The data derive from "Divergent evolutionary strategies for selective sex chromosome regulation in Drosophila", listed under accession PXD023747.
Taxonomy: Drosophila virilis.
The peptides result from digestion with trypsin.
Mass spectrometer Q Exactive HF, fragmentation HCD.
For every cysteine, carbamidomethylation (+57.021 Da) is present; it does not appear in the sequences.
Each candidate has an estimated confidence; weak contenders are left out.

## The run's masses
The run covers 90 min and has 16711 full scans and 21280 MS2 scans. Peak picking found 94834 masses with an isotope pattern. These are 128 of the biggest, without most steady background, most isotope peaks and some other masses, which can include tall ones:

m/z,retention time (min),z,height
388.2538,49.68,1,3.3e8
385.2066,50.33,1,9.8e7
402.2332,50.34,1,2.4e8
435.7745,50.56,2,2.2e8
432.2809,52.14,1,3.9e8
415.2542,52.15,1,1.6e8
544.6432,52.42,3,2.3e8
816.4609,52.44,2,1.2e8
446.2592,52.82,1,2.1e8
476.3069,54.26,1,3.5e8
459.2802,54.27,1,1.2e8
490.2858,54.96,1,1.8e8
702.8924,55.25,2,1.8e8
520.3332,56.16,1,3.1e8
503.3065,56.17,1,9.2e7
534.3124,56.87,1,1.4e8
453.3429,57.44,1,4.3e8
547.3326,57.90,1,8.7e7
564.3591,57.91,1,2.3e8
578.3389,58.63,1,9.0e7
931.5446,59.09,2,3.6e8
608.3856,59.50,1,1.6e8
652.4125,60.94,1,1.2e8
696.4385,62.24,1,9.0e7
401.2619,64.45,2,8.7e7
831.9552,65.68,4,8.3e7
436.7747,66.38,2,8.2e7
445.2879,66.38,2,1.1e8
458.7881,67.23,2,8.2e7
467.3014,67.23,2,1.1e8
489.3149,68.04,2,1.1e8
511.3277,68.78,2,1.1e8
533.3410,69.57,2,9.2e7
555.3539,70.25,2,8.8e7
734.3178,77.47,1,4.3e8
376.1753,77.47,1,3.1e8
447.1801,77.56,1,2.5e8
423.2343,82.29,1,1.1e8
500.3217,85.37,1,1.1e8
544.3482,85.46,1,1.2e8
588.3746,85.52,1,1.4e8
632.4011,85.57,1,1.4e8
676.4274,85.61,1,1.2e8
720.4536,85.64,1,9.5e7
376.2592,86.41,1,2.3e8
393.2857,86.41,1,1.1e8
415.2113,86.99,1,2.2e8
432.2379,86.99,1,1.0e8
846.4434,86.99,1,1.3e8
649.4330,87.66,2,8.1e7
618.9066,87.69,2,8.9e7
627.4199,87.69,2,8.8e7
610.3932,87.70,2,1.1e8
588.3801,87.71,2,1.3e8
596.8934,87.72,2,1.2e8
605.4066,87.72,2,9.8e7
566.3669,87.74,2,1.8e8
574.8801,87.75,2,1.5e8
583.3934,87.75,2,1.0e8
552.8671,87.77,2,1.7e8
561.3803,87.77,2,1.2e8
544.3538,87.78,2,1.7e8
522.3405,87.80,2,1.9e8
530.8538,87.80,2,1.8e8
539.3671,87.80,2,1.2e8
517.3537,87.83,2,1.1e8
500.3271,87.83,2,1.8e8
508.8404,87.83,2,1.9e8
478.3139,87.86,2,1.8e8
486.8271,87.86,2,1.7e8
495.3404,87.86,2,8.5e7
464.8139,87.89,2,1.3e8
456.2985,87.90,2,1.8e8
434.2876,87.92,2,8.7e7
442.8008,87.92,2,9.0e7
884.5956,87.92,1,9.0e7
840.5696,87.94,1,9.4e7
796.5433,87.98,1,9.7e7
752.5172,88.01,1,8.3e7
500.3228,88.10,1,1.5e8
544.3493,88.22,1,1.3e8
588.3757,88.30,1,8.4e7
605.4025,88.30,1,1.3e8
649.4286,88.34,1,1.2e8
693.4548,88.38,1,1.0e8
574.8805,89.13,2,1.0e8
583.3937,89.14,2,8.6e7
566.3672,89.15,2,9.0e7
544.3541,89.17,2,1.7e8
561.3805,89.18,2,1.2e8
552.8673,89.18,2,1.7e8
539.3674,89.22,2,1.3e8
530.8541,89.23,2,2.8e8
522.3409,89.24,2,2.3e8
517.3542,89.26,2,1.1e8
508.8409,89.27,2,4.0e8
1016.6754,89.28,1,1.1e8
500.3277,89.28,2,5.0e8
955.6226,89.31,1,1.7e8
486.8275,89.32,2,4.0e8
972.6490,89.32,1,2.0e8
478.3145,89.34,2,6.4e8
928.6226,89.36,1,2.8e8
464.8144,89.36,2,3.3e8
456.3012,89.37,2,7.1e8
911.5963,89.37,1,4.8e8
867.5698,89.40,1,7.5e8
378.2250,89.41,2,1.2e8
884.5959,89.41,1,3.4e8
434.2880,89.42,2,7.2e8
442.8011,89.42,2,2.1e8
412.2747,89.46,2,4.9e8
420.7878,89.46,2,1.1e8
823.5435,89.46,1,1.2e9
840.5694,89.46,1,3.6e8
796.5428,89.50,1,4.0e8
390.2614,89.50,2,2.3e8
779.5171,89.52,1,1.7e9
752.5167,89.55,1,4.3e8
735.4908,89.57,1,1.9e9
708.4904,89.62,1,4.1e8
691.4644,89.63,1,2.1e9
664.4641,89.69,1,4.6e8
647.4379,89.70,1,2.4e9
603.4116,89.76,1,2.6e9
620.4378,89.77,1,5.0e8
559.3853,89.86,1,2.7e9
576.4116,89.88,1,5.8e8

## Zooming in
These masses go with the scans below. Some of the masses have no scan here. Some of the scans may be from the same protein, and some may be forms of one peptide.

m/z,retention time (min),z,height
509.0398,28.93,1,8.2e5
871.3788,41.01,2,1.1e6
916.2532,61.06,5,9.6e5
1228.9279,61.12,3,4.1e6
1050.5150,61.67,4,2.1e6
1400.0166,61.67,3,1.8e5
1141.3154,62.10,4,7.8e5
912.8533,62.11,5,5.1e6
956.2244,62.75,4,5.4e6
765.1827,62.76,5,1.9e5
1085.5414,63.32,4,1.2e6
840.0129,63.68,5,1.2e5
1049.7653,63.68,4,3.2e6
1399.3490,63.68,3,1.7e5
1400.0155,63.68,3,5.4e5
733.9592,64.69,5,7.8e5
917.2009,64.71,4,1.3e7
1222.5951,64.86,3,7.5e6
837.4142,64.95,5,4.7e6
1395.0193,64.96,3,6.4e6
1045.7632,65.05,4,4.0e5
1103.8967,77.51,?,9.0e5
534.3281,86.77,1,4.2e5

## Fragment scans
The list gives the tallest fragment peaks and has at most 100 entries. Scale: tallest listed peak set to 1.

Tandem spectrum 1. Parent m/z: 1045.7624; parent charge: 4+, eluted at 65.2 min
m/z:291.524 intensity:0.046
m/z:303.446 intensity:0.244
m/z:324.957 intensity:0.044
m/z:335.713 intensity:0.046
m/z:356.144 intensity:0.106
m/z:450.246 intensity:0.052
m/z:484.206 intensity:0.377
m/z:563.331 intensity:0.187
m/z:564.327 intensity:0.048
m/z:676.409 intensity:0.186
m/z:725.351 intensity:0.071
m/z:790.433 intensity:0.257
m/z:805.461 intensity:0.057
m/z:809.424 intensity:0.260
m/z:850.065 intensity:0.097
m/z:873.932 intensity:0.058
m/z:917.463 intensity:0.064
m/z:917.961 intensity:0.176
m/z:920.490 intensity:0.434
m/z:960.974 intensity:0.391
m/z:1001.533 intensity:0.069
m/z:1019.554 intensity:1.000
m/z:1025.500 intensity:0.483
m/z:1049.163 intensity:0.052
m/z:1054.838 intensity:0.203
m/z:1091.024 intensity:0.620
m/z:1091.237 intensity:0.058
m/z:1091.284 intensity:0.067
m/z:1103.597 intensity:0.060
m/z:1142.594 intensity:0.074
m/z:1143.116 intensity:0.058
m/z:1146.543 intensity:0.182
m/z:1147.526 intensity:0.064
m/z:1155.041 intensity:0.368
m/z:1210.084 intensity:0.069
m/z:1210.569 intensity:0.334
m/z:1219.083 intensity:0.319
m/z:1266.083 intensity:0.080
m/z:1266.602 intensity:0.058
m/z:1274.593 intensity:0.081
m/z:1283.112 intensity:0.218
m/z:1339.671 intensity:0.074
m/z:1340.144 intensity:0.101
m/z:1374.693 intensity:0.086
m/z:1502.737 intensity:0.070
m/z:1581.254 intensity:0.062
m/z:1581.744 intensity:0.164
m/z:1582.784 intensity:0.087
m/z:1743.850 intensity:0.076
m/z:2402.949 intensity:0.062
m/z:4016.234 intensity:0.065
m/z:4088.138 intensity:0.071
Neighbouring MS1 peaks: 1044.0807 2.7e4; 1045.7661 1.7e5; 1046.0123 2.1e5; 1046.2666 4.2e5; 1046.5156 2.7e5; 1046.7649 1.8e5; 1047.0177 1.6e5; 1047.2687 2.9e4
Sequence: HAQLLLEDVPEEQLQQQMESSEPVVTSQTDTRMNLR
Probability: 0.99
Protein: Msl-2, isoform A (Dvir\msl-2, B4LSG7)
Fragment annotation:
m/z 356.144: int PEE
m/z 450.246: b4
m/z 484.206: int PEEQ
m/z 563.331: b5
m/z 676.409: b6
m/z 725.351: int PEEQLQ
m/z 790.433: y6
m/z 805.461: b7
m/z 809.424: y14 2+
m/z 873.932: y15 2+
m/z 917.463: y16 2+
m/z 920.490: b8
m/z 960.974: y17 2+
m/z 1001.533: b9-H2O
m/z 1019.554: b9
m/z 1025.500: y18 2+
m/z 1091.024: y19 2+
m/z 1146.543: y20-NH3 2+
m/z 1155.041: y20 2+
m/z 1210.084: y21-H2O 2+
m/z 1210.569: y21-NH3 2+
m/z 1219.083: y21 2+
m/z 1274.593: y22-NH3 2+
m/z 1283.112: y22 2+
m/z 1339.671: y23 2+
m/z 1374.693: b12
m/z 1502.737: b13
m/z 1581.254: y27 2+
m/z 1581.744: y27 2+ 13C

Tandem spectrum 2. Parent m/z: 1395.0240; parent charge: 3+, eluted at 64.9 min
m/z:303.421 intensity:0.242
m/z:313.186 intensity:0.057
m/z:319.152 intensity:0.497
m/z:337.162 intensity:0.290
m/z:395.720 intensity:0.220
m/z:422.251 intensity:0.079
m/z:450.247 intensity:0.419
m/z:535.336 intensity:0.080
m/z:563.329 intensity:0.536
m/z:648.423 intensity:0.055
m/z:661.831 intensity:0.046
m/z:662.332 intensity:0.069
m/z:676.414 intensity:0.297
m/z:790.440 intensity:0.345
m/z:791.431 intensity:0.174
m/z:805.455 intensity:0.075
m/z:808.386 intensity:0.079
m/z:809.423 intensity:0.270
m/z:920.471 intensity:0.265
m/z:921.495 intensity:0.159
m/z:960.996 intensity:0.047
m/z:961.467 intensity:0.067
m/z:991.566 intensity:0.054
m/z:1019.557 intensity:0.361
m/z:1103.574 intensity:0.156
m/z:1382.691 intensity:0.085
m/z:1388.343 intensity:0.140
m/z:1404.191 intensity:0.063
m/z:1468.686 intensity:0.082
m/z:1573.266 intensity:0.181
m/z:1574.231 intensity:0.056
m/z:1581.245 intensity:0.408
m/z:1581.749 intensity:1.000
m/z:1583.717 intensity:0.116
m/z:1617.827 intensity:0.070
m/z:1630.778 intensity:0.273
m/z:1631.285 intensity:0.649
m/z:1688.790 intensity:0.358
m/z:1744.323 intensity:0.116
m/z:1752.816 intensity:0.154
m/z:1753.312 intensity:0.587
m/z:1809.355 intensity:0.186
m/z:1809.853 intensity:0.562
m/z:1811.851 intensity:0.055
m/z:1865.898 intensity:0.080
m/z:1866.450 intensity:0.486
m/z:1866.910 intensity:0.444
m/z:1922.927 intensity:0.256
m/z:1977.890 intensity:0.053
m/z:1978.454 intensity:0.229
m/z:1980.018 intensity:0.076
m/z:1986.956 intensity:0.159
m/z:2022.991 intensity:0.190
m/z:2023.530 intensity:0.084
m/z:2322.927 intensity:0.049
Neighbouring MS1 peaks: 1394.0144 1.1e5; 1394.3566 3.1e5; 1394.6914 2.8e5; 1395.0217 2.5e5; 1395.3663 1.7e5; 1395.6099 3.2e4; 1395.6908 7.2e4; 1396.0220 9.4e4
Sequence: HAQLLLEDVPEEQLQQQMESSEPVVTSQTDTRMNLR picked at isotope +3
Probability: 0.40
Next best: HAQLLLEDVPEEQLQ(deam)QQMESSEPVVTSQTDTRMNLR picked at isotope +2 0.15; HAQLLLEDVPEEQLQQ(deam)QMESSEPVVTSQTDTRMNLR picked at isotope +2 0.10; HAQLLLEDVPEEQLQQQ(deam)MESSEPVVTSQTDTRMNLR picked at isotope +2 0.10; anything else 0.25
Protein: Msl-2, isoform A (Dvir\msl-2, B4LSG7), if the peptide is right
Fragment annotation under the best match:
m/z 313.186: int AQL
m/z 319.152: b3-H2O
m/z 337.162: b3
m/z 395.720: y6 2+
m/z 422.251: a4
m/z 450.247: b4
m/z 535.336: a5
m/z 563.329: b5
m/z 648.423: a6
m/z 661.831: y11 2+
m/z 662.332: y11 2+ 13C
m/z 676.414: b6
m/z 790.440: y6
m/z 805.455: b7
m/z 809.423: y14 2+
m/z 1019.557: b9
m/z 1388.343: precursor-NH3 3+
m/z 1581.245: y27 2+
m/z 1581.749: y27 2+ 13C
m/z 1617.827: y14
m/z 1630.778: y28 2+
m/z 1631.285: y28 2+ 13C
m/z 1752.816: y30 2+
m/z 1753.312: y30 2+ 13C
m/z 1809.355: y31 2+
m/z 1809.853: y31 2+ 13C
m/z 1865.898: y32 2+

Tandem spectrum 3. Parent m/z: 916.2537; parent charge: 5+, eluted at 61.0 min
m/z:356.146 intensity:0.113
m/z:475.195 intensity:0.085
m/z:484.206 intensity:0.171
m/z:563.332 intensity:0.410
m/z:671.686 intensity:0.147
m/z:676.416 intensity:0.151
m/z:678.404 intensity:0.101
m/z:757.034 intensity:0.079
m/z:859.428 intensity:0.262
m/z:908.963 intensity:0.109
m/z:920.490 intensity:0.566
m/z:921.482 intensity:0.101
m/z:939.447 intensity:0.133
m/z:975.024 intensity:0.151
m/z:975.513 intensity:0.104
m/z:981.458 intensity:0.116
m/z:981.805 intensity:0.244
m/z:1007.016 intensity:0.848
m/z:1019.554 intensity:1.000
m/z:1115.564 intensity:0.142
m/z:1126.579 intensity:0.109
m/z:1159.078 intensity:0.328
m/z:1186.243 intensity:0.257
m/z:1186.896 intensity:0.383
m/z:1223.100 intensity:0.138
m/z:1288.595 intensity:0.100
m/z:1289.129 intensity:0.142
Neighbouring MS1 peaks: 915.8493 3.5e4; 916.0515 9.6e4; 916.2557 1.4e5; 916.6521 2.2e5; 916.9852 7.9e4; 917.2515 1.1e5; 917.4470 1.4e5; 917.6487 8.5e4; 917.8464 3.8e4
Sequence: HAQLLLEDVPEEQLQQQMESSEPVVTSQTDTRM(ox)NLRNHK picked at isotope +2
Probability: 0.55
Next best: anything else 0.45
Protein: Msl-2, isoform A (Dvir\msl-2, B4LSG7), if the peptide is right
Fragment annotation:
m/z 356.146: int PEE
m/z 484.206: int PEEQ
m/z 563.332: b5
m/z 671.686: y17 3+
m/z 676.416: b6
m/z 859.428: y14 2+
m/z 908.963: y15 2+
m/z 920.490: b8
m/z 975.024: y17-CH4SO 2+
m/z 1007.016: y17 2+
m/z 1019.554: b9
m/z 1186.243: y30 3+
m/z 1223.100: y21 2+

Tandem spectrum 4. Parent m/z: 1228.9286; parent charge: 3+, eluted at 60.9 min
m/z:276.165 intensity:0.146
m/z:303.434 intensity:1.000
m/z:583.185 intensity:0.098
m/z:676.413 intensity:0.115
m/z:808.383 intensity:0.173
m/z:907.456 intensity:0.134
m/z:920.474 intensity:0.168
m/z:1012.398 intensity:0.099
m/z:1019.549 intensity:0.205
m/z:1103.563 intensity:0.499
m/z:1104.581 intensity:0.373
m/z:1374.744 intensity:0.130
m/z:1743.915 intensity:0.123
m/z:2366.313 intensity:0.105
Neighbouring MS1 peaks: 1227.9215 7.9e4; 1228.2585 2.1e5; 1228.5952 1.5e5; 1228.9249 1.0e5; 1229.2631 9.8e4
Sequence: HAQLLLEDVPEEQLQQQM(ox)ESSEPVVTSQTDTR picked at isotope +3
Probability: 0.85
Next best: anything else 0.15
Protein: Msl-2, isoform A (Dvir\msl-2, B4LSG7)
Fragment annotation:
m/z 276.165: y2
m/z 676.413: b6
m/z 808.383: y7
m/z 907.456: y8
m/z 920.474: b8
m/z 1019.549: b9
m/z 1103.563: y10
m/z 1743.915: b15

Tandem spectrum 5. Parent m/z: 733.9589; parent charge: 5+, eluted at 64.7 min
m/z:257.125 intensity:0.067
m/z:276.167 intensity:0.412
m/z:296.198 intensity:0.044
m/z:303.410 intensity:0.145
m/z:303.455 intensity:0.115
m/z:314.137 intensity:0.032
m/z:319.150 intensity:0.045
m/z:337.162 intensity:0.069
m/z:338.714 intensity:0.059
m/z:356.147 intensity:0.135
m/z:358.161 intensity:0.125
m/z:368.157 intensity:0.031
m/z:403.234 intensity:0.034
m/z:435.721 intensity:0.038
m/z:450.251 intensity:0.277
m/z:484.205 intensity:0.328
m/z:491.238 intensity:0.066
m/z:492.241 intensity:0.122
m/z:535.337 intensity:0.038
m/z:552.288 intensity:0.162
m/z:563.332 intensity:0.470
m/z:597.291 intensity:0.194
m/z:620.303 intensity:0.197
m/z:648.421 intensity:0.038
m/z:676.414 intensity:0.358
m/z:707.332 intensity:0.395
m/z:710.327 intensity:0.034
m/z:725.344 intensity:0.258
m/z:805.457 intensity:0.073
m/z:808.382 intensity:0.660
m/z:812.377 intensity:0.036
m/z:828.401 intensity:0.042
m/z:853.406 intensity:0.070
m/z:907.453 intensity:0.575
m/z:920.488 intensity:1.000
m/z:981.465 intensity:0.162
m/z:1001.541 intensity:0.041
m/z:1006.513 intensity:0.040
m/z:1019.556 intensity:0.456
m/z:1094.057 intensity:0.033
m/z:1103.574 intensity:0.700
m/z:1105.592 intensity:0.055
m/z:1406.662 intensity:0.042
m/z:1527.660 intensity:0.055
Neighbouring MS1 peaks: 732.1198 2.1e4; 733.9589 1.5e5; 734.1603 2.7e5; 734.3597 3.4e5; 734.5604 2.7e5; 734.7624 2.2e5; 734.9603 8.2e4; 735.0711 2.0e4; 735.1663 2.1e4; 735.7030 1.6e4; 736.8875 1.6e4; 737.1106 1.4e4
Against scan 1, the neutral mass is about 514.26 Da lighter. Recurring here: scan 1's b4, b5, b6, b7, b8 and b9. Moved by the same mass, divided by the ion's charge: that scan's y6 to 276.167 (y2 here), y14 2+ to 552.288 (y10 2+ here).
Sequence: HAQLLLEDVPEEQLQQQMESSEPVVTSQTDTR
Probability: 0.99
Protein: Msl-2, isoform A (Dvir\msl-2, B4LSG7)
Fragment annotation:
m/z 257.125: int QQ
m/z 276.167: y2
m/z 296.198: int PVV
m/z 314.137: int SEP
m/z 319.150: b3-H2O
m/z 337.162: b3
m/z 338.714: b6 2+
m/z 356.147: int PEE
m/z 358.161: int LED
m/z 403.234: b7 2+
m/z 450.251: b4
m/z 484.205: int PEEQ
m/z 492.241: y4
m/z 535.337: a5
m/z 552.288: y10 2+
m/z 563.332: b5
m/z 597.291: int PEEQL
m/z 620.303: y5
m/z 648.421: a6
m/z 676.414: b6
m/z 707.332: y6
m/z 725.344: int PEEQLQ
m/z 805.457: b7
m/z 808.382: y7
m/z 907.453: y8
m/z 920.488: b8
m/z 1001.541: b9-H2O
m/z 1006.513: y9
m/z 1019.556: b9
m/z 1103.574: y10

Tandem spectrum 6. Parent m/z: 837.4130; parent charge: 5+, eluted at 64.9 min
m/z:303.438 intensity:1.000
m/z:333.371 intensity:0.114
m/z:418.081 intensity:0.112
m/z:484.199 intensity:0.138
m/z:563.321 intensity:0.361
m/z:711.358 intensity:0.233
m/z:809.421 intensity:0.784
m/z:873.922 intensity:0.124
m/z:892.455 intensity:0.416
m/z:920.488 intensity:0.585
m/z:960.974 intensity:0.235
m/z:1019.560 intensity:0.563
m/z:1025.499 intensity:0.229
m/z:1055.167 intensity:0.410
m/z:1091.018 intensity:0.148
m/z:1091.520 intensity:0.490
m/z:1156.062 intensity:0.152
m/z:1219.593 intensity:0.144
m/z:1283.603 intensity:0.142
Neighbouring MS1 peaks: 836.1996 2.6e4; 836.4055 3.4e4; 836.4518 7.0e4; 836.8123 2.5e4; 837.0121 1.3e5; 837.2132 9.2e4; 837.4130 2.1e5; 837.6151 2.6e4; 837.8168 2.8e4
Sequence: HAQLLLEDVPEEQLQQQMESSEPVVTSQTDTRMNLR picked at isotope +3
Probability: 0.30
Next best: HAQLLLEDVPEEQLQQQ(deam)MESSEPVVTSQTDTRMNLR picked at isotope +2 0.10; HAQLLLEDVPEEQLQ(deam)QQMESSEPVVTSQTDTRMNLR picked at isotope +2 0.10; HAQLLLEDVPEEQLQQ(deam)QMESSEPVVTSQTDTRMNLR picked at isotope +2 0.10; anything else 0.40
Protein: Msl-2, isoform A (Dvir\msl-2, B4LSG7), if the peptide is right
Fragment annotation under the best match:
m/z 563.321: b5
m/z 711.358: y12 2+
m/z 809.421: y14 2+
m/z 920.488: b8
m/z 960.974: y17 2+
m/z 1019.560: b9
m/z 1025.499: y18 2+
m/z 1091.018: y19 2+
m/z 1091.520: y19 2+ 13C

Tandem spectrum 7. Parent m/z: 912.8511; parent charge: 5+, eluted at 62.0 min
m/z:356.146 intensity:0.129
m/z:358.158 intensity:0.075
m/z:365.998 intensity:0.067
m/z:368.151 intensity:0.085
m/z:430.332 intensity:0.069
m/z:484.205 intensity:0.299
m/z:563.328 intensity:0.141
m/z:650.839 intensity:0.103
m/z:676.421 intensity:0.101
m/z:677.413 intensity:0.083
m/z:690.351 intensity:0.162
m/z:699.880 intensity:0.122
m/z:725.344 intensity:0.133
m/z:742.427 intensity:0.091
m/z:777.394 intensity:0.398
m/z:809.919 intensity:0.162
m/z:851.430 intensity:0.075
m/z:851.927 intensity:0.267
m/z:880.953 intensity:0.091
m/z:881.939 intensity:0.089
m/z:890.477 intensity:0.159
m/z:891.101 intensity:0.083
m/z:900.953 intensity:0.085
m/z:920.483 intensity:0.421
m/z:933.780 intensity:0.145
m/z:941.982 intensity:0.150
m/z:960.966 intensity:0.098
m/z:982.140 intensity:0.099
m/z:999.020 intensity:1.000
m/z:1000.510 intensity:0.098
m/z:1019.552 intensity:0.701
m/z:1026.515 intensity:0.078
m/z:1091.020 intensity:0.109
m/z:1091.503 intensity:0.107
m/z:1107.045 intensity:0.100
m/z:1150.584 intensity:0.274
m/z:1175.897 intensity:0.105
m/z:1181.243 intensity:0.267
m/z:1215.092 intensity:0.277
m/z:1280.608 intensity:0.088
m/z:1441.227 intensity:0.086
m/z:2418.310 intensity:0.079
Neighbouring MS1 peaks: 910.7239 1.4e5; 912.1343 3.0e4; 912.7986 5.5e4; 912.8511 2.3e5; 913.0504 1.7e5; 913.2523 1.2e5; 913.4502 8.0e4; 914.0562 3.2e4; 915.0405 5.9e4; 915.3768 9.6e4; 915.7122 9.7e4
Sequence: HAQLLLEDVPEEQLQQQMESSEPVVTSQTDTRMNLRNHK picked at isotope +1
Probability: 0.85
Next best: anything else 0.15
Protein: Msl-2, isoform A (Dvir\msl-2, B4LSG7)
Fragment annotation:
m/z 356.146: int PEE
m/z 358.158: int LED
m/z 484.205: int PEEQ
m/z 563.328: b5
m/z 676.421: b6
m/z 725.344: int PEEQLQ
m/z 851.430: y14 2+
m/z 851.927: y14 2+ 13C
m/z 900.953: y15 2+
m/z 920.483: b8
m/z 941.982: y16-NH3 2+
m/z 982.140: y25 3+
m/z 999.020: y17 2+
m/z 1000.510: b17 2+
m/z 1019.552: b9
m/z 1107.045: y19 2+
m/z 1150.584: y20 2+
m/z 1215.092: y21 2+
m/z 1280.608: y22 2+

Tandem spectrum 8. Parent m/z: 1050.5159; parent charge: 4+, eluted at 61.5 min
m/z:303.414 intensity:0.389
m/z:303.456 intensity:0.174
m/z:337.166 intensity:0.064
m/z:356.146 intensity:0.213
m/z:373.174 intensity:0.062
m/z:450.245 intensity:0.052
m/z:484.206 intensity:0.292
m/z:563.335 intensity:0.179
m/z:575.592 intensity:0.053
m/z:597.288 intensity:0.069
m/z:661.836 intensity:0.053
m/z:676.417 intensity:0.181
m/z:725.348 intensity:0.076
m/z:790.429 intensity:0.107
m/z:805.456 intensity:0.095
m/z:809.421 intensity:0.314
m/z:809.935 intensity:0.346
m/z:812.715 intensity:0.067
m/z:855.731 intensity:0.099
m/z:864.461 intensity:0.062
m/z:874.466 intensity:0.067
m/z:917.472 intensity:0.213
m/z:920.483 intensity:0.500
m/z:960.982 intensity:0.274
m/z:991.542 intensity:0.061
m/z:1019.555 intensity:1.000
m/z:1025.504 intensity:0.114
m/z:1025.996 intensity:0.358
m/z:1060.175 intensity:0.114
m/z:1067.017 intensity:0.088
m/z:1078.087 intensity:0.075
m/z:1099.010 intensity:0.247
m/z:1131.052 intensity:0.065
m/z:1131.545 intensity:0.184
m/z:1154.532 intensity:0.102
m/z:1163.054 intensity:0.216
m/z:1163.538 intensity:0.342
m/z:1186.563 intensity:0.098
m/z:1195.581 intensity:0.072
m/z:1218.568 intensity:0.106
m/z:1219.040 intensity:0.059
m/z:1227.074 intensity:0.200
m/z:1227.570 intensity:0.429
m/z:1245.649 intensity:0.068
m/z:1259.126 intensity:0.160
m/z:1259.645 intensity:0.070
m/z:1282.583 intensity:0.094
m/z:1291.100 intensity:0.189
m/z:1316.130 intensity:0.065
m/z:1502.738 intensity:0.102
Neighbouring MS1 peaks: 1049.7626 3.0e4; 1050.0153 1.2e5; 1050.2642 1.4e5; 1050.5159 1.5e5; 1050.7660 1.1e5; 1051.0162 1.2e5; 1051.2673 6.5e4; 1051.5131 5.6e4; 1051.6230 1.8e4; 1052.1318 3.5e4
Sequence: HAQLLLEDVPEEQLQQQM(ox)ESSEPVVTSQTDTRMNLR picked at isotope +3
Probability: 0.98
Protein: Msl-2, isoform A (Dvir\msl-2, B4LSG7)
Fragment annotation:
m/z 337.166: b3
m/z 356.146: int PEE
m/z 450.245: b4
m/z 484.206: int PEEQ
m/z 563.335: b5
m/z 597.288: int PEEQL
m/z 661.836: y11 2+
m/z 676.417: b6
m/z 725.348: int PEEQLQ
m/z 790.429: y6
m/z 805.456: b7
m/z 809.421: y14 2+
m/z 917.472: y16 2+
m/z 920.483: b8
m/z 960.982: y17 2+
m/z 1019.555: b9
m/z 1025.504: y18 2+
m/z 1025.996: y18 2+ 13C
m/z 1067.017: y19-CH4SO 2+
m/z 1099.010: y19 2+
m/z 1131.052: y20-CH4SO 2+
m/z 1131.545: y20-CH4SO 2+ 13C
m/z 1154.532: y20-NH3 2+
m/z 1163.054: y20 2+
m/z 1218.568: y21-NH3 2+
m/z 1227.074: y21 2+
m/z 1227.570: y21 2+ 13C
m/z 1245.649: b11
m/z 1282.583: y22-NH3 2+
m/z 1291.100: y22 2+
m/z 1502.738: b13

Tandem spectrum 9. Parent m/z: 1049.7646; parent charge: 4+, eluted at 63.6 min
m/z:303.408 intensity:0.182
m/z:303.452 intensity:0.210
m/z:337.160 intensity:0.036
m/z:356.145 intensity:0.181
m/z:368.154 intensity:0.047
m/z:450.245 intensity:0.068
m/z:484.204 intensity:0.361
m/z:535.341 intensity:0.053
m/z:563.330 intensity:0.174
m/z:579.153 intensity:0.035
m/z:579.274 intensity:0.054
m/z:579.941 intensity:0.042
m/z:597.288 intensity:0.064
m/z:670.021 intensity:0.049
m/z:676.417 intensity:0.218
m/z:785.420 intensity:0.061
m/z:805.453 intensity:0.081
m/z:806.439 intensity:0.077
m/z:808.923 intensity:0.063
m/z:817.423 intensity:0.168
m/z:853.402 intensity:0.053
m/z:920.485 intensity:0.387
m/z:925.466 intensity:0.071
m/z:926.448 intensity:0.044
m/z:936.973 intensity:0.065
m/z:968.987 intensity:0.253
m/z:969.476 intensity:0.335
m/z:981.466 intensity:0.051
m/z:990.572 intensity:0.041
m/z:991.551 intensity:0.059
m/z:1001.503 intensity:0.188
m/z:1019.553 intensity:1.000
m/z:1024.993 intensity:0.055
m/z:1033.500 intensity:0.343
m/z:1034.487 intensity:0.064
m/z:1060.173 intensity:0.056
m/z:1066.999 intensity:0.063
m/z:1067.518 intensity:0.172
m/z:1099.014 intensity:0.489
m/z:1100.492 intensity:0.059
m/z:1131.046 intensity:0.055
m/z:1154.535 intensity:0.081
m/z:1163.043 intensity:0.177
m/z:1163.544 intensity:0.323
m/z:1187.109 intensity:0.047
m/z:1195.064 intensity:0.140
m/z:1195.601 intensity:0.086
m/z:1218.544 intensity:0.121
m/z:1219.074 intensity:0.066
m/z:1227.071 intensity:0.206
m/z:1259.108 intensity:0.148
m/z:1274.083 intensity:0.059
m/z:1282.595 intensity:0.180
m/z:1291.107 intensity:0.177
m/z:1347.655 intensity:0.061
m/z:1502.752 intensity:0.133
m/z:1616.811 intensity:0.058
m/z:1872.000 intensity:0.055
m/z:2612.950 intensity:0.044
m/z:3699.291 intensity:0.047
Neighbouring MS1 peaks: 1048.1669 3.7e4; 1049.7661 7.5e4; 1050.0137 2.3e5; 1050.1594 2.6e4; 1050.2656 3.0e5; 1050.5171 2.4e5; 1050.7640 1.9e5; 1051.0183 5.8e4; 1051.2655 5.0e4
Compared with scan 1, this peptide measures about 16.01 Da heavier. The peaks in common include that scan's b4, b5, b6, b7, b8, b9 and b13. Moved by the same mass, divided by the ion's charge: scan 1's y6 to 806.439, y14 2+ to 817.423, y16 2+ to 925.466, y17 2+ to 968.987, y18 2+ to 1033.500.
Sequence: HAQLLLEDVPEEQLQQQMESSEPVVTSQTDTRM(ox)NLR
Probability: 0.90
Protein: Msl-2, isoform A (Dvir\msl-2, B4LSG7)
Fragment annotation:
m/z 337.160: b3
m/z 356.145: int PEE
m/z 450.245: b4
m/z 484.204: int PEEQ
m/z 563.330: b5
m/z 597.288: int PEEQL
m/z 676.417: b6
m/z 785.420: y14-CH4SO 2+
m/z 805.453: b7
m/z 806.439: y6
m/z 817.423: y14 2+
m/z 920.485: b8
m/z 925.466: y16 2+
m/z 936.973: y17-CH4SO 2+
m/z 968.987: y17 2+
m/z 1001.503: y18-CH4SO 2+
m/z 1019.553: b9
m/z 1024.993: y18-NH3 2+
m/z 1033.500: y18 2+
m/z 1099.014: y19 2+
m/z 1131.046: y20-CH4SO 2+
m/z 1154.535: y20-NH3 2+
m/z 1163.043: y20 2+
m/z 1163.544: y20 2+ 13C
m/z 1218.544: y21-NH3 2+
m/z 1227.071: y21 2+
m/z 1259.108: y22-CH4SO 2+
m/z 1282.595: y22-NH3 2+
m/z 1291.107: y22 2+
m/z 1347.655: y23 2+
m/z 1502.752: b13
m/z 1616.811: y14-NH3

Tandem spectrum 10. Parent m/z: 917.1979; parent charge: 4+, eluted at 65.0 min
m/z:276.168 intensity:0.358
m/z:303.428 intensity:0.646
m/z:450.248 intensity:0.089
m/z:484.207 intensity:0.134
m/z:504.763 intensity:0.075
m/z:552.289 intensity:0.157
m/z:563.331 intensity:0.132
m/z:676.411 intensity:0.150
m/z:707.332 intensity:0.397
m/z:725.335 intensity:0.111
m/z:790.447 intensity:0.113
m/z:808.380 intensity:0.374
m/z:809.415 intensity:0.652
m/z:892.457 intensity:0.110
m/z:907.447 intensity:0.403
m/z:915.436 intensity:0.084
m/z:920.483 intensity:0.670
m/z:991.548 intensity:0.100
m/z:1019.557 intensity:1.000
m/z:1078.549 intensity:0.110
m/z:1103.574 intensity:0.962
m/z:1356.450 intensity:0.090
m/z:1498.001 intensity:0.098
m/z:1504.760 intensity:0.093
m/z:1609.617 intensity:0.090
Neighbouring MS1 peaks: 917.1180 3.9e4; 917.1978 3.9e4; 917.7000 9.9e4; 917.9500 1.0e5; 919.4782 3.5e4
The same neutral mass as scan 5, at another charge and at about the same time. The peaks in common include scan 5's b8, b9, y2, y6, y7, y8, y10 and y10 2+.
Sequence: HAQLLLEDVPEEQLQQQMESSEPVVTSQTDTR
Probability: 0.90
Protein: Msl-2, isoform A (Dvir\msl-2, B4LSG7)
Fragment annotation:
m/z 276.168: y2
m/z 450.248: b4
m/z 484.207: int PEEQ
m/z 552.289: y10 2+
m/z 563.331: b5
m/z 676.411: b6
m/z 707.332: y6
m/z 808.380: y7
m/z 907.447: y8
m/z 920.483: b8
m/z 1019.557: b9
m/z 1103.574: y10

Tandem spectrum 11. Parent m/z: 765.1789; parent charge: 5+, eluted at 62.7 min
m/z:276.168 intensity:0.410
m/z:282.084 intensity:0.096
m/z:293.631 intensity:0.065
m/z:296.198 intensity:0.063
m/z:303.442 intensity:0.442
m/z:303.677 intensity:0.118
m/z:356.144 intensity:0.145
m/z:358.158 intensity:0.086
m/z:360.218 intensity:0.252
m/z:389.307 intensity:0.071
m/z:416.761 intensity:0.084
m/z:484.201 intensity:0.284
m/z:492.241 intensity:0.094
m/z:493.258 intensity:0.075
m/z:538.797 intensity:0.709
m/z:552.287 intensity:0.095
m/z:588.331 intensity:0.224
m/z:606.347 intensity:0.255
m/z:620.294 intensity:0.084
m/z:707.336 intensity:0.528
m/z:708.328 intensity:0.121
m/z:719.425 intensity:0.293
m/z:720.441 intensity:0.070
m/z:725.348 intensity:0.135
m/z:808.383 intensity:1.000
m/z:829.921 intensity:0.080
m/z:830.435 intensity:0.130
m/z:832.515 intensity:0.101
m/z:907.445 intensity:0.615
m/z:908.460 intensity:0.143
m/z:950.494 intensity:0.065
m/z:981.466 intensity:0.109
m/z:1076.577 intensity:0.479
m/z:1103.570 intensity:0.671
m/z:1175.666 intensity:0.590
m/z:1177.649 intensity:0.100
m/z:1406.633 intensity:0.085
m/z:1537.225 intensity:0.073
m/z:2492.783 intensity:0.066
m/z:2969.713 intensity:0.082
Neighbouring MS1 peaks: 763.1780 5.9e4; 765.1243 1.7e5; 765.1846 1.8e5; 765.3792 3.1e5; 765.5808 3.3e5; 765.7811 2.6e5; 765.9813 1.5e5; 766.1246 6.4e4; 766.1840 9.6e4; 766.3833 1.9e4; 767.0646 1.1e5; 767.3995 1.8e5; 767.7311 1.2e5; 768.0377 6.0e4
Relative to scan 10, this peptide measures about 156.10 Da heavier. Shared peaks include scan 10's y2, y6, y7, y8, y10 and y10 2+. Moved by the same mass: that scan's b4 to 606.347 (b5 here), b5 to 719.425 (b6 here), b6 to 832.515 (b7 here), b8 to 1076.577 (b9 here), b9 to 1175.666 (b10 here).
Sequence: RHAQLLLEDVPEEQLQQQMESSEPVVTSQTDTR
Probability: 0.90
Protein: Msl-2, isoform A (Dvir\msl-2, B4LSG7)
Fragment annotation:
m/z 276.168: y2
m/z 296.198: int PVV
m/z 303.677: b5 2+
m/z 356.144: int PEE
m/z 358.158: int LED
m/z 360.218: b6 2+
m/z 416.761: b7 2+
m/z 484.201: int PEEQ
m/z 492.241: y4
m/z 493.258: b4
m/z 538.797: b9 2+
m/z 552.287: y10 2+
m/z 588.331: b10 2+
m/z 606.347: b5
m/z 620.294: y5
m/z 707.336: y6
m/z 719.425: b6
m/z 725.348: int PEEQLQ
m/z 808.383: y7
m/z 829.921: b14 2+
m/z 832.515: b7
m/z 907.445: y8
m/z 950.494: b16 2+
m/z 1076.577: b9
m/z 1103.570: y10
m/z 1175.666: b10

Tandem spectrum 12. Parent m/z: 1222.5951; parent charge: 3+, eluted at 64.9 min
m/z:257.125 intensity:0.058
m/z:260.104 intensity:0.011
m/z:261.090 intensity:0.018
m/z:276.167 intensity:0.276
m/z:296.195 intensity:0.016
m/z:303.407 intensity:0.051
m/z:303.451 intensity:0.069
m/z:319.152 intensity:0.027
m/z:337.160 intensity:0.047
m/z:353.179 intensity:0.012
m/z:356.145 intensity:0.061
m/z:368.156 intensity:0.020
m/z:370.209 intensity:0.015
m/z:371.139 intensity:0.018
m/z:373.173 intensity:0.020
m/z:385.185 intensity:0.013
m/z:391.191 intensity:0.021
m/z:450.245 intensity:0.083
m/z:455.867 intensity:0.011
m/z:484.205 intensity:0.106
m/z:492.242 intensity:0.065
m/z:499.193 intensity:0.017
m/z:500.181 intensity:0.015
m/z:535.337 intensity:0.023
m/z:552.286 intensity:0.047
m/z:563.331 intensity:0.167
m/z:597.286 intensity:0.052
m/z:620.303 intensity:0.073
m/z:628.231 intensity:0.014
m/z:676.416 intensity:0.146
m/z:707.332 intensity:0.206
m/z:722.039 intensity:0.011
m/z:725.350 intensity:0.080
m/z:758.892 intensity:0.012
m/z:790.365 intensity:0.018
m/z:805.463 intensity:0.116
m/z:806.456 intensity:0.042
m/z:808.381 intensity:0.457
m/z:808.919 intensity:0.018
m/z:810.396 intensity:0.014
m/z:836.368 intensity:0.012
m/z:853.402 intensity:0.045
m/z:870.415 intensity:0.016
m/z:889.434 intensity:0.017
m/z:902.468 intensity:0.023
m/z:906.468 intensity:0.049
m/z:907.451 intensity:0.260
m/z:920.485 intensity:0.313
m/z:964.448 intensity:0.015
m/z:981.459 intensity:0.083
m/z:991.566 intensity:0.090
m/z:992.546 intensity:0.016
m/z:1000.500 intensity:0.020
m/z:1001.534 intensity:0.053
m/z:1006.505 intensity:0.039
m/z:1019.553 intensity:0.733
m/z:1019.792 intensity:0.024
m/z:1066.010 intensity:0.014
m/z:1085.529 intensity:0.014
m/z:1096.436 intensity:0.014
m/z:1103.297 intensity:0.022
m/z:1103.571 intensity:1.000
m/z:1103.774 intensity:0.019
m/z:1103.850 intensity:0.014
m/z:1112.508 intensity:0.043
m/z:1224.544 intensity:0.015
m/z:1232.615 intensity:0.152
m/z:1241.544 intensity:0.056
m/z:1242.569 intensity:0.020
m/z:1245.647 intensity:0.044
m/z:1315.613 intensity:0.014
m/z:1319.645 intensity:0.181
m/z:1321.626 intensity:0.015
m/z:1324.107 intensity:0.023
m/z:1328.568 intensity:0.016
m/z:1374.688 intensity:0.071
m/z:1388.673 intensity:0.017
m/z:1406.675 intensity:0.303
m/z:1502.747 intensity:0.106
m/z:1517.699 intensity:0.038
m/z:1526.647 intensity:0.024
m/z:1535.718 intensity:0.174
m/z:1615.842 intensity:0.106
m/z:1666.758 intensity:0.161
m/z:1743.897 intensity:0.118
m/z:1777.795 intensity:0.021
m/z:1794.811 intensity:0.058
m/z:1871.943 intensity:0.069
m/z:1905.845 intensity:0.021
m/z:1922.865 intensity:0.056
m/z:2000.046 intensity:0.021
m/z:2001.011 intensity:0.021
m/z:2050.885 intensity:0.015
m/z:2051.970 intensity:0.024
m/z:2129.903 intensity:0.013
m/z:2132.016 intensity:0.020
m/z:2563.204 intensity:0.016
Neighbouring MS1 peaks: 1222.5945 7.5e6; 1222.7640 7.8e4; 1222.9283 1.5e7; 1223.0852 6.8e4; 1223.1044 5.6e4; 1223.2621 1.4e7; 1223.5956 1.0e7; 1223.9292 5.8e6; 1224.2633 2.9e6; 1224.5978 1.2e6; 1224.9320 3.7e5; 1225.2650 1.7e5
Same neutral mass as scan 10, at another charge and at about the same time. The peaks in common include that scan's b8, b9, y2, y6, y7, y8, y10 and y10 2+.
Sequence: HAQLLLEDVPEEQLQQQMESSEPVVTSQTDTR
Probability: 0.99
Protein: Msl-2, isoform A (Dvir\msl-2, B4LSG7)
Fragment annotation:
m/z 257.125: int QQ
m/z 260.104: int QM
m/z 261.090: int ME
m/z 276.167: y2
m/z 296.195: int PVV
m/z 319.152: b3-H2O
m/z 337.160: b3
m/z 356.145: int PEE
m/z 370.209: int QLQ
m/z 385.185: int QQQ
m/z 391.191: y3
m/z 450.245: b4
m/z 484.205: int PEEQ
m/z 492.242: y4
m/z 535.337: a5
m/z 552.286: y10 2+
m/z 563.331: b5
m/z 597.286: int PEEQL
m/z 620.303: y5
m/z 676.416: b6
m/z 707.332: y6
m/z 725.350: int PEEQLQ
m/z 790.365: y7-H2O
m/z 805.463: b7
m/z 808.381: y7
m/z 889.434: y8-H2O
m/z 902.468: b8-H2O
m/z 907.451: y8
m/z 920.485: b8
m/z 1000.500: b17 2+
m/z 1001.534: b9-H2O
m/z 1006.505: y9
m/z 1019.553: b9
m/z 1103.571: y10
m/z 1232.615: y11
m/z 1245.647: b11
m/z 1315.613: y23-NH3 2+
m/z 1319.645: y12
m/z 1321.626: b23-H2O 2+
m/z 1324.107: y23 2+
m/z 1374.688: b12
m/z 1388.673: y13-H2O
m/z 1406.675: y13
m/z 1502.747: b13
m/z 1517.699: y14-H2O
m/z 1535.718: y14
m/z 1615.842: b14
m/z 1666.758: y15
m/z 1743.897: b15
m/z 1777.795: y16-NH3
m/z 1794.811: y16
m/z 1871.943: b16
m/z 1905.845: y17-NH3
m/z 1922.865: y17
m/z 2563.204: b22

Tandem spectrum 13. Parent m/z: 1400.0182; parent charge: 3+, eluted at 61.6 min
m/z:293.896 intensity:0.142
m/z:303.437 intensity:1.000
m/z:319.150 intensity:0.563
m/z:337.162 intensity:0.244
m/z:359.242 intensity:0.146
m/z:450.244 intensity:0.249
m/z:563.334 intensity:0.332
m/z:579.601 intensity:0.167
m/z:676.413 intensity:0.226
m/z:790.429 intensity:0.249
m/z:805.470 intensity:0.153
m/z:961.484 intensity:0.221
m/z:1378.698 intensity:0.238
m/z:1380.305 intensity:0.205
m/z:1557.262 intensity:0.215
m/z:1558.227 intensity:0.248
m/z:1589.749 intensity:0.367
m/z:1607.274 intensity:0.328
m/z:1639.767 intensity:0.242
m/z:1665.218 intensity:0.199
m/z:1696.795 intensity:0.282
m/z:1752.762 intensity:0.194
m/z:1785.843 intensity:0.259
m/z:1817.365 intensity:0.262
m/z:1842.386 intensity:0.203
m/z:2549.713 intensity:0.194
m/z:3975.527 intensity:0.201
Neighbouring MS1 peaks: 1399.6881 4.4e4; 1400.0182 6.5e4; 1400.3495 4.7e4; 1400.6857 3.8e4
Sequence: HAQLLLEDVPEEQLQQQM(ox)ESSEPVVTSQTDTRMNLR picked at isotope +2
Probability: 0.30
Next best: HAQLLLEDVPEEQLQQQM(ox)ESSEPVVTSQ(deam)TDTRMNLR picked at isotope +1 0.05; HAQLLLEDVPEEQLQQQMESSEPVVTSQTDTRM(ox)NLR picked at isotope +2 0.05; anything else 0.60
Protein: Msl-2, isoform A (Dvir\msl-2, B4LSG7), if the peptide is right
Fragment annotation under the best match:
m/z 319.150: b3-H2O
m/z 337.162: b3
m/z 450.244: b4
m/z 563.334: b5
m/z 676.413: b6
m/z 790.429: y6
m/z 805.470: b7
m/z 1817.365: y31 2+

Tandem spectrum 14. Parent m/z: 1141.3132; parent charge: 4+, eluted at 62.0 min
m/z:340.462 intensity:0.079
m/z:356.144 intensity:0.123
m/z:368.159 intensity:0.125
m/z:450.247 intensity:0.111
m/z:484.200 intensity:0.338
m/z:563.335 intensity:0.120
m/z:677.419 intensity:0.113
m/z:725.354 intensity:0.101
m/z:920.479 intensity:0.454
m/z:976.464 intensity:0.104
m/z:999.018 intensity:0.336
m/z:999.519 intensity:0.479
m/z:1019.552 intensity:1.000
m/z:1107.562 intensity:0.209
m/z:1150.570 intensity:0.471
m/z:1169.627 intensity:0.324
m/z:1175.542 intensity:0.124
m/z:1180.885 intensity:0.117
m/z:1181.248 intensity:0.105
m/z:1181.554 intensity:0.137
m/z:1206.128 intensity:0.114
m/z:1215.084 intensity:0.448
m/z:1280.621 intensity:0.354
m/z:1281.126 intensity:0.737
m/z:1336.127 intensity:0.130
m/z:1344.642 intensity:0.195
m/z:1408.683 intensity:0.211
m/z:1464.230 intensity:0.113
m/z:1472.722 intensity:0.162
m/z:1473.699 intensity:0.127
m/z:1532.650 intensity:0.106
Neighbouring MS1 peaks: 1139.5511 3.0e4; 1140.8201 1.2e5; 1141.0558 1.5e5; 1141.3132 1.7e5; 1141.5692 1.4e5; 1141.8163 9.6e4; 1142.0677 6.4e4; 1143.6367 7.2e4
Sequence: HAQLLLEDVPEEQLQQQMESSEPVVTSQTDTRMNLRNHK picked at isotope +3
Probability: 0.75
Next best: HAQLLLEDVPEEQ(deam)LQQQMESSEPVVTSQTDTRMNLRNHK picked at isotope +2 0.05; HAQLLLEDVPEEQLQ(deam)QQMESSEPVVTSQTDTRMNLRNHK picked at isotope +2 0.05; anything else 0.15
Protein: Msl-2, isoform A (Dvir\msl-2, B4LSG7)
Fragment annotation under the best match:
m/z 356.144: int PEE
m/z 450.247: b4
m/z 484.200: int PEEQ
m/z 563.335: b5
m/z 920.479: b8
m/z 999.018: y17 2+
m/z 999.519: y17 2+ 13C
m/z 1019.552: b9
m/z 1150.570: y20 2+
m/z 1169.627: y9
m/z 1180.885: y30 3+
m/z 1215.084: y21 2+
m/z 1280.621: y22 2+
m/z 1281.126: y22 2+ 13C
m/z 1336.127: y23-NH3 2+
m/z 1344.642: y23 2+
m/z 1408.683: y24 2+
m/z 1472.722: y25 2+

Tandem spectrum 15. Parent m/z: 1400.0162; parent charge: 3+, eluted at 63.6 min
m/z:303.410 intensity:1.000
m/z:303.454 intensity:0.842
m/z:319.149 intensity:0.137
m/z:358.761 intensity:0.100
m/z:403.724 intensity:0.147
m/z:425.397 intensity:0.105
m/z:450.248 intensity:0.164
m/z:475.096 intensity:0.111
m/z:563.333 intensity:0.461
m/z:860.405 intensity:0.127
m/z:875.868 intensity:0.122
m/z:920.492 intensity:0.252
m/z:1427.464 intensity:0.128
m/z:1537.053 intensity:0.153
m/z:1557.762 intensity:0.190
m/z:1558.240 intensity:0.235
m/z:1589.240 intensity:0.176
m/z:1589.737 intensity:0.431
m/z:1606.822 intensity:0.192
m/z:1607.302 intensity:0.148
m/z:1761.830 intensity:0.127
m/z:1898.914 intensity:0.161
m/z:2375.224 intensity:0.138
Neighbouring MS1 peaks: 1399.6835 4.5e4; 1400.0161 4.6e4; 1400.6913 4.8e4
Sequence: HAQLLLEDVPEEQLQQQMESSEPVVTSQTDTRM(ox)NLR picked at isotope +2
Probability: 0.35
Next best: HAQLLLEDVPEEQLQQQM(ox)ESSEPVVTSQTDTRMNLR picked at isotope +2 0.15; anything else 0.50
Protein: Msl-2, isoform A (Dvir\msl-2, B4LSG7), if the peptide is right
Fragment annotation under the best match:
m/z 319.149: b3-H2O
m/z 403.724: y6 2+
m/z 450.248: b4
m/z 563.333: b5
m/z 920.492: b8
m/z 1589.240: y27 2+
m/z 1589.737: y27 2+ 13C

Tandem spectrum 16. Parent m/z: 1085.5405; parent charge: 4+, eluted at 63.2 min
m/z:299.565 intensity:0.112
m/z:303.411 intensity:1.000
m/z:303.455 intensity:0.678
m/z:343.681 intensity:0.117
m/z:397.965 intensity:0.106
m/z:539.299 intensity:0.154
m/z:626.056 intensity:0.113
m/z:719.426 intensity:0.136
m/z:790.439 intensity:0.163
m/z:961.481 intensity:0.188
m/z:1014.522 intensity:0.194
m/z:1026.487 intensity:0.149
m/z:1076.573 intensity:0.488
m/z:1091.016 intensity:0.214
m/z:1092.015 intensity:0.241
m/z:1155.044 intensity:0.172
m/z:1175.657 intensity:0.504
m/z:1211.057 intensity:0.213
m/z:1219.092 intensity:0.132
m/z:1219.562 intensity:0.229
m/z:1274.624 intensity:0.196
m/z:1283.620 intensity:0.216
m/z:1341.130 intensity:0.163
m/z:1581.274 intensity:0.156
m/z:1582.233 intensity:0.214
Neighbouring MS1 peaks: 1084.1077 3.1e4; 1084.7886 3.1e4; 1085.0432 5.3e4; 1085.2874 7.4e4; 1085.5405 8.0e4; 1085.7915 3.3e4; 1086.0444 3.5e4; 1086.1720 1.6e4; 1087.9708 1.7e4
Sequence: RHAQLLLEDVPEEQLQQQMESSEPVVTSQTDTRMNLR picked at isotope +3
Probability: 0.55
Next best: anything else 0.45
Protein: Msl-2, isoform A (Dvir\msl-2, B4LSG7), if the peptide is right
Fragment annotation:
m/z 719.426: b6
m/z 790.439: y6
m/z 1014.522: b17 2+
m/z 1076.573: b9
m/z 1091.016: y19 2+
m/z 1155.044: y20 2+
m/z 1175.657: b10
m/z 1219.092: y21 2+
m/z 1581.274: y27 2+

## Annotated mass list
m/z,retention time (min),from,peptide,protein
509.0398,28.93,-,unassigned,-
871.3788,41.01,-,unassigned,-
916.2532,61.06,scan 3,HAQLLLEDVPEEQLQQQMESSEPVVTSQTDTRM(ox)NLRNHK picked at isotope +2 (uncertain),"Dvir\msl-2, if the peptide is right"
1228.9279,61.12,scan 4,HAQLLLEDVPEEQLQQQM(ox)ESSEPVVTSQTDTR picked at isotope +3,Dvir\msl-2
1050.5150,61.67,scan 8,HAQLLLEDVPEEQLQQQM(ox)ESSEPVVTSQTDTRMNLR picked at isotope +3,Dvir\msl-2
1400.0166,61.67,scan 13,HAQLLLEDVPEEQLQQQM(ox)ESSEPVVTSQTDTRMNLR picked at isotope +2 (only a guess),"Dvir\msl-2, if the peptide is right"
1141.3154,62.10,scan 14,HAQLLLEDVPEEQLQQQMESSEPVVTSQTDTRMNLRNHK picked at isotope +3 (uncertain),Dvir\msl-2
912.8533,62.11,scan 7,HAQLLLEDVPEEQLQQQMESSEPVVTSQTDTRMNLRNHK picked at isotope +1,Dvir\msl-2
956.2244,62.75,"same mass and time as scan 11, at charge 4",RHAQLLLEDVPEEQLQQQMESSEPVVTSQTDTR,Dvir\msl-2
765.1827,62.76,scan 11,RHAQLLLEDVPEEQLQQQMESSEPVVTSQTDTR,Dvir\msl-2
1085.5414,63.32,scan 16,RHAQLLLEDVPEEQLQQQMESSEPVVTSQTDTRMNLR picked at isotope +3 (uncertain),"Dvir\msl-2, if the peptide is right"
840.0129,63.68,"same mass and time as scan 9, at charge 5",HAQLLLEDVPEEQLQQQMESSEPVVTSQTDTRM(ox)NLR,Dvir\msl-2
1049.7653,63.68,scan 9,HAQLLLEDVPEEQLQQQMESSEPVVTSQTDTRM(ox)NLR,Dvir\msl-2
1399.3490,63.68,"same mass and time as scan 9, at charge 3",HAQLLLEDVPEEQLQQQMESSEPVVTSQTDTRM(ox)NLR,Dvir\msl-2
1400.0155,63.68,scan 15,HAQLLLEDVPEEQLQQQMESSEPVVTSQTDTRM(ox)NLR picked at isotope +2 (only a guess),"Dvir\msl-2, if the peptide is right"
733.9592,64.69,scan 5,HAQLLLEDVPEEQLQQQMESSEPVVTSQTDTR,Dvir\msl-2
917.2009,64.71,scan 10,HAQLLLEDVPEEQLQQQMESSEPVVTSQTDTR,Dvir\msl-2
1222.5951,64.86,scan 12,HAQLLLEDVPEEQLQQQMESSEPVVTSQTDTR,Dvir\msl-2
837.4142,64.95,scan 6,HAQLLLEDVPEEQLQQQMESSEPVVTSQTDTRMNLR picked at isotope +3 (only a guess),"Dvir\msl-2, if the peptide is right"
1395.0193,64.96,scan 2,HAQLLLEDVPEEQLQQQMESSEPVVTSQTDTRMNLR picked at isotope +3 (only a guess),"Dvir\msl-2, if the peptide is right"
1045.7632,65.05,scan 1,HAQLLLEDVPEEQLQQQMESSEPVVTSQTDTRMNLR,Dvir\msl-2
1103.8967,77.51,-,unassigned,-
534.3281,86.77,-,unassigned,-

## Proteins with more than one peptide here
- Scans 1, 4, 5, 7, 8, 9, 10, 11, 12 and 14: 4 peptides of Msl-2, isoform A (Dvir\msl-2, B4LSG7). These scans cover residues 334-373 of its 812 residues. Scans 2, 3, 6, 13, 15 and 16 may belong here too.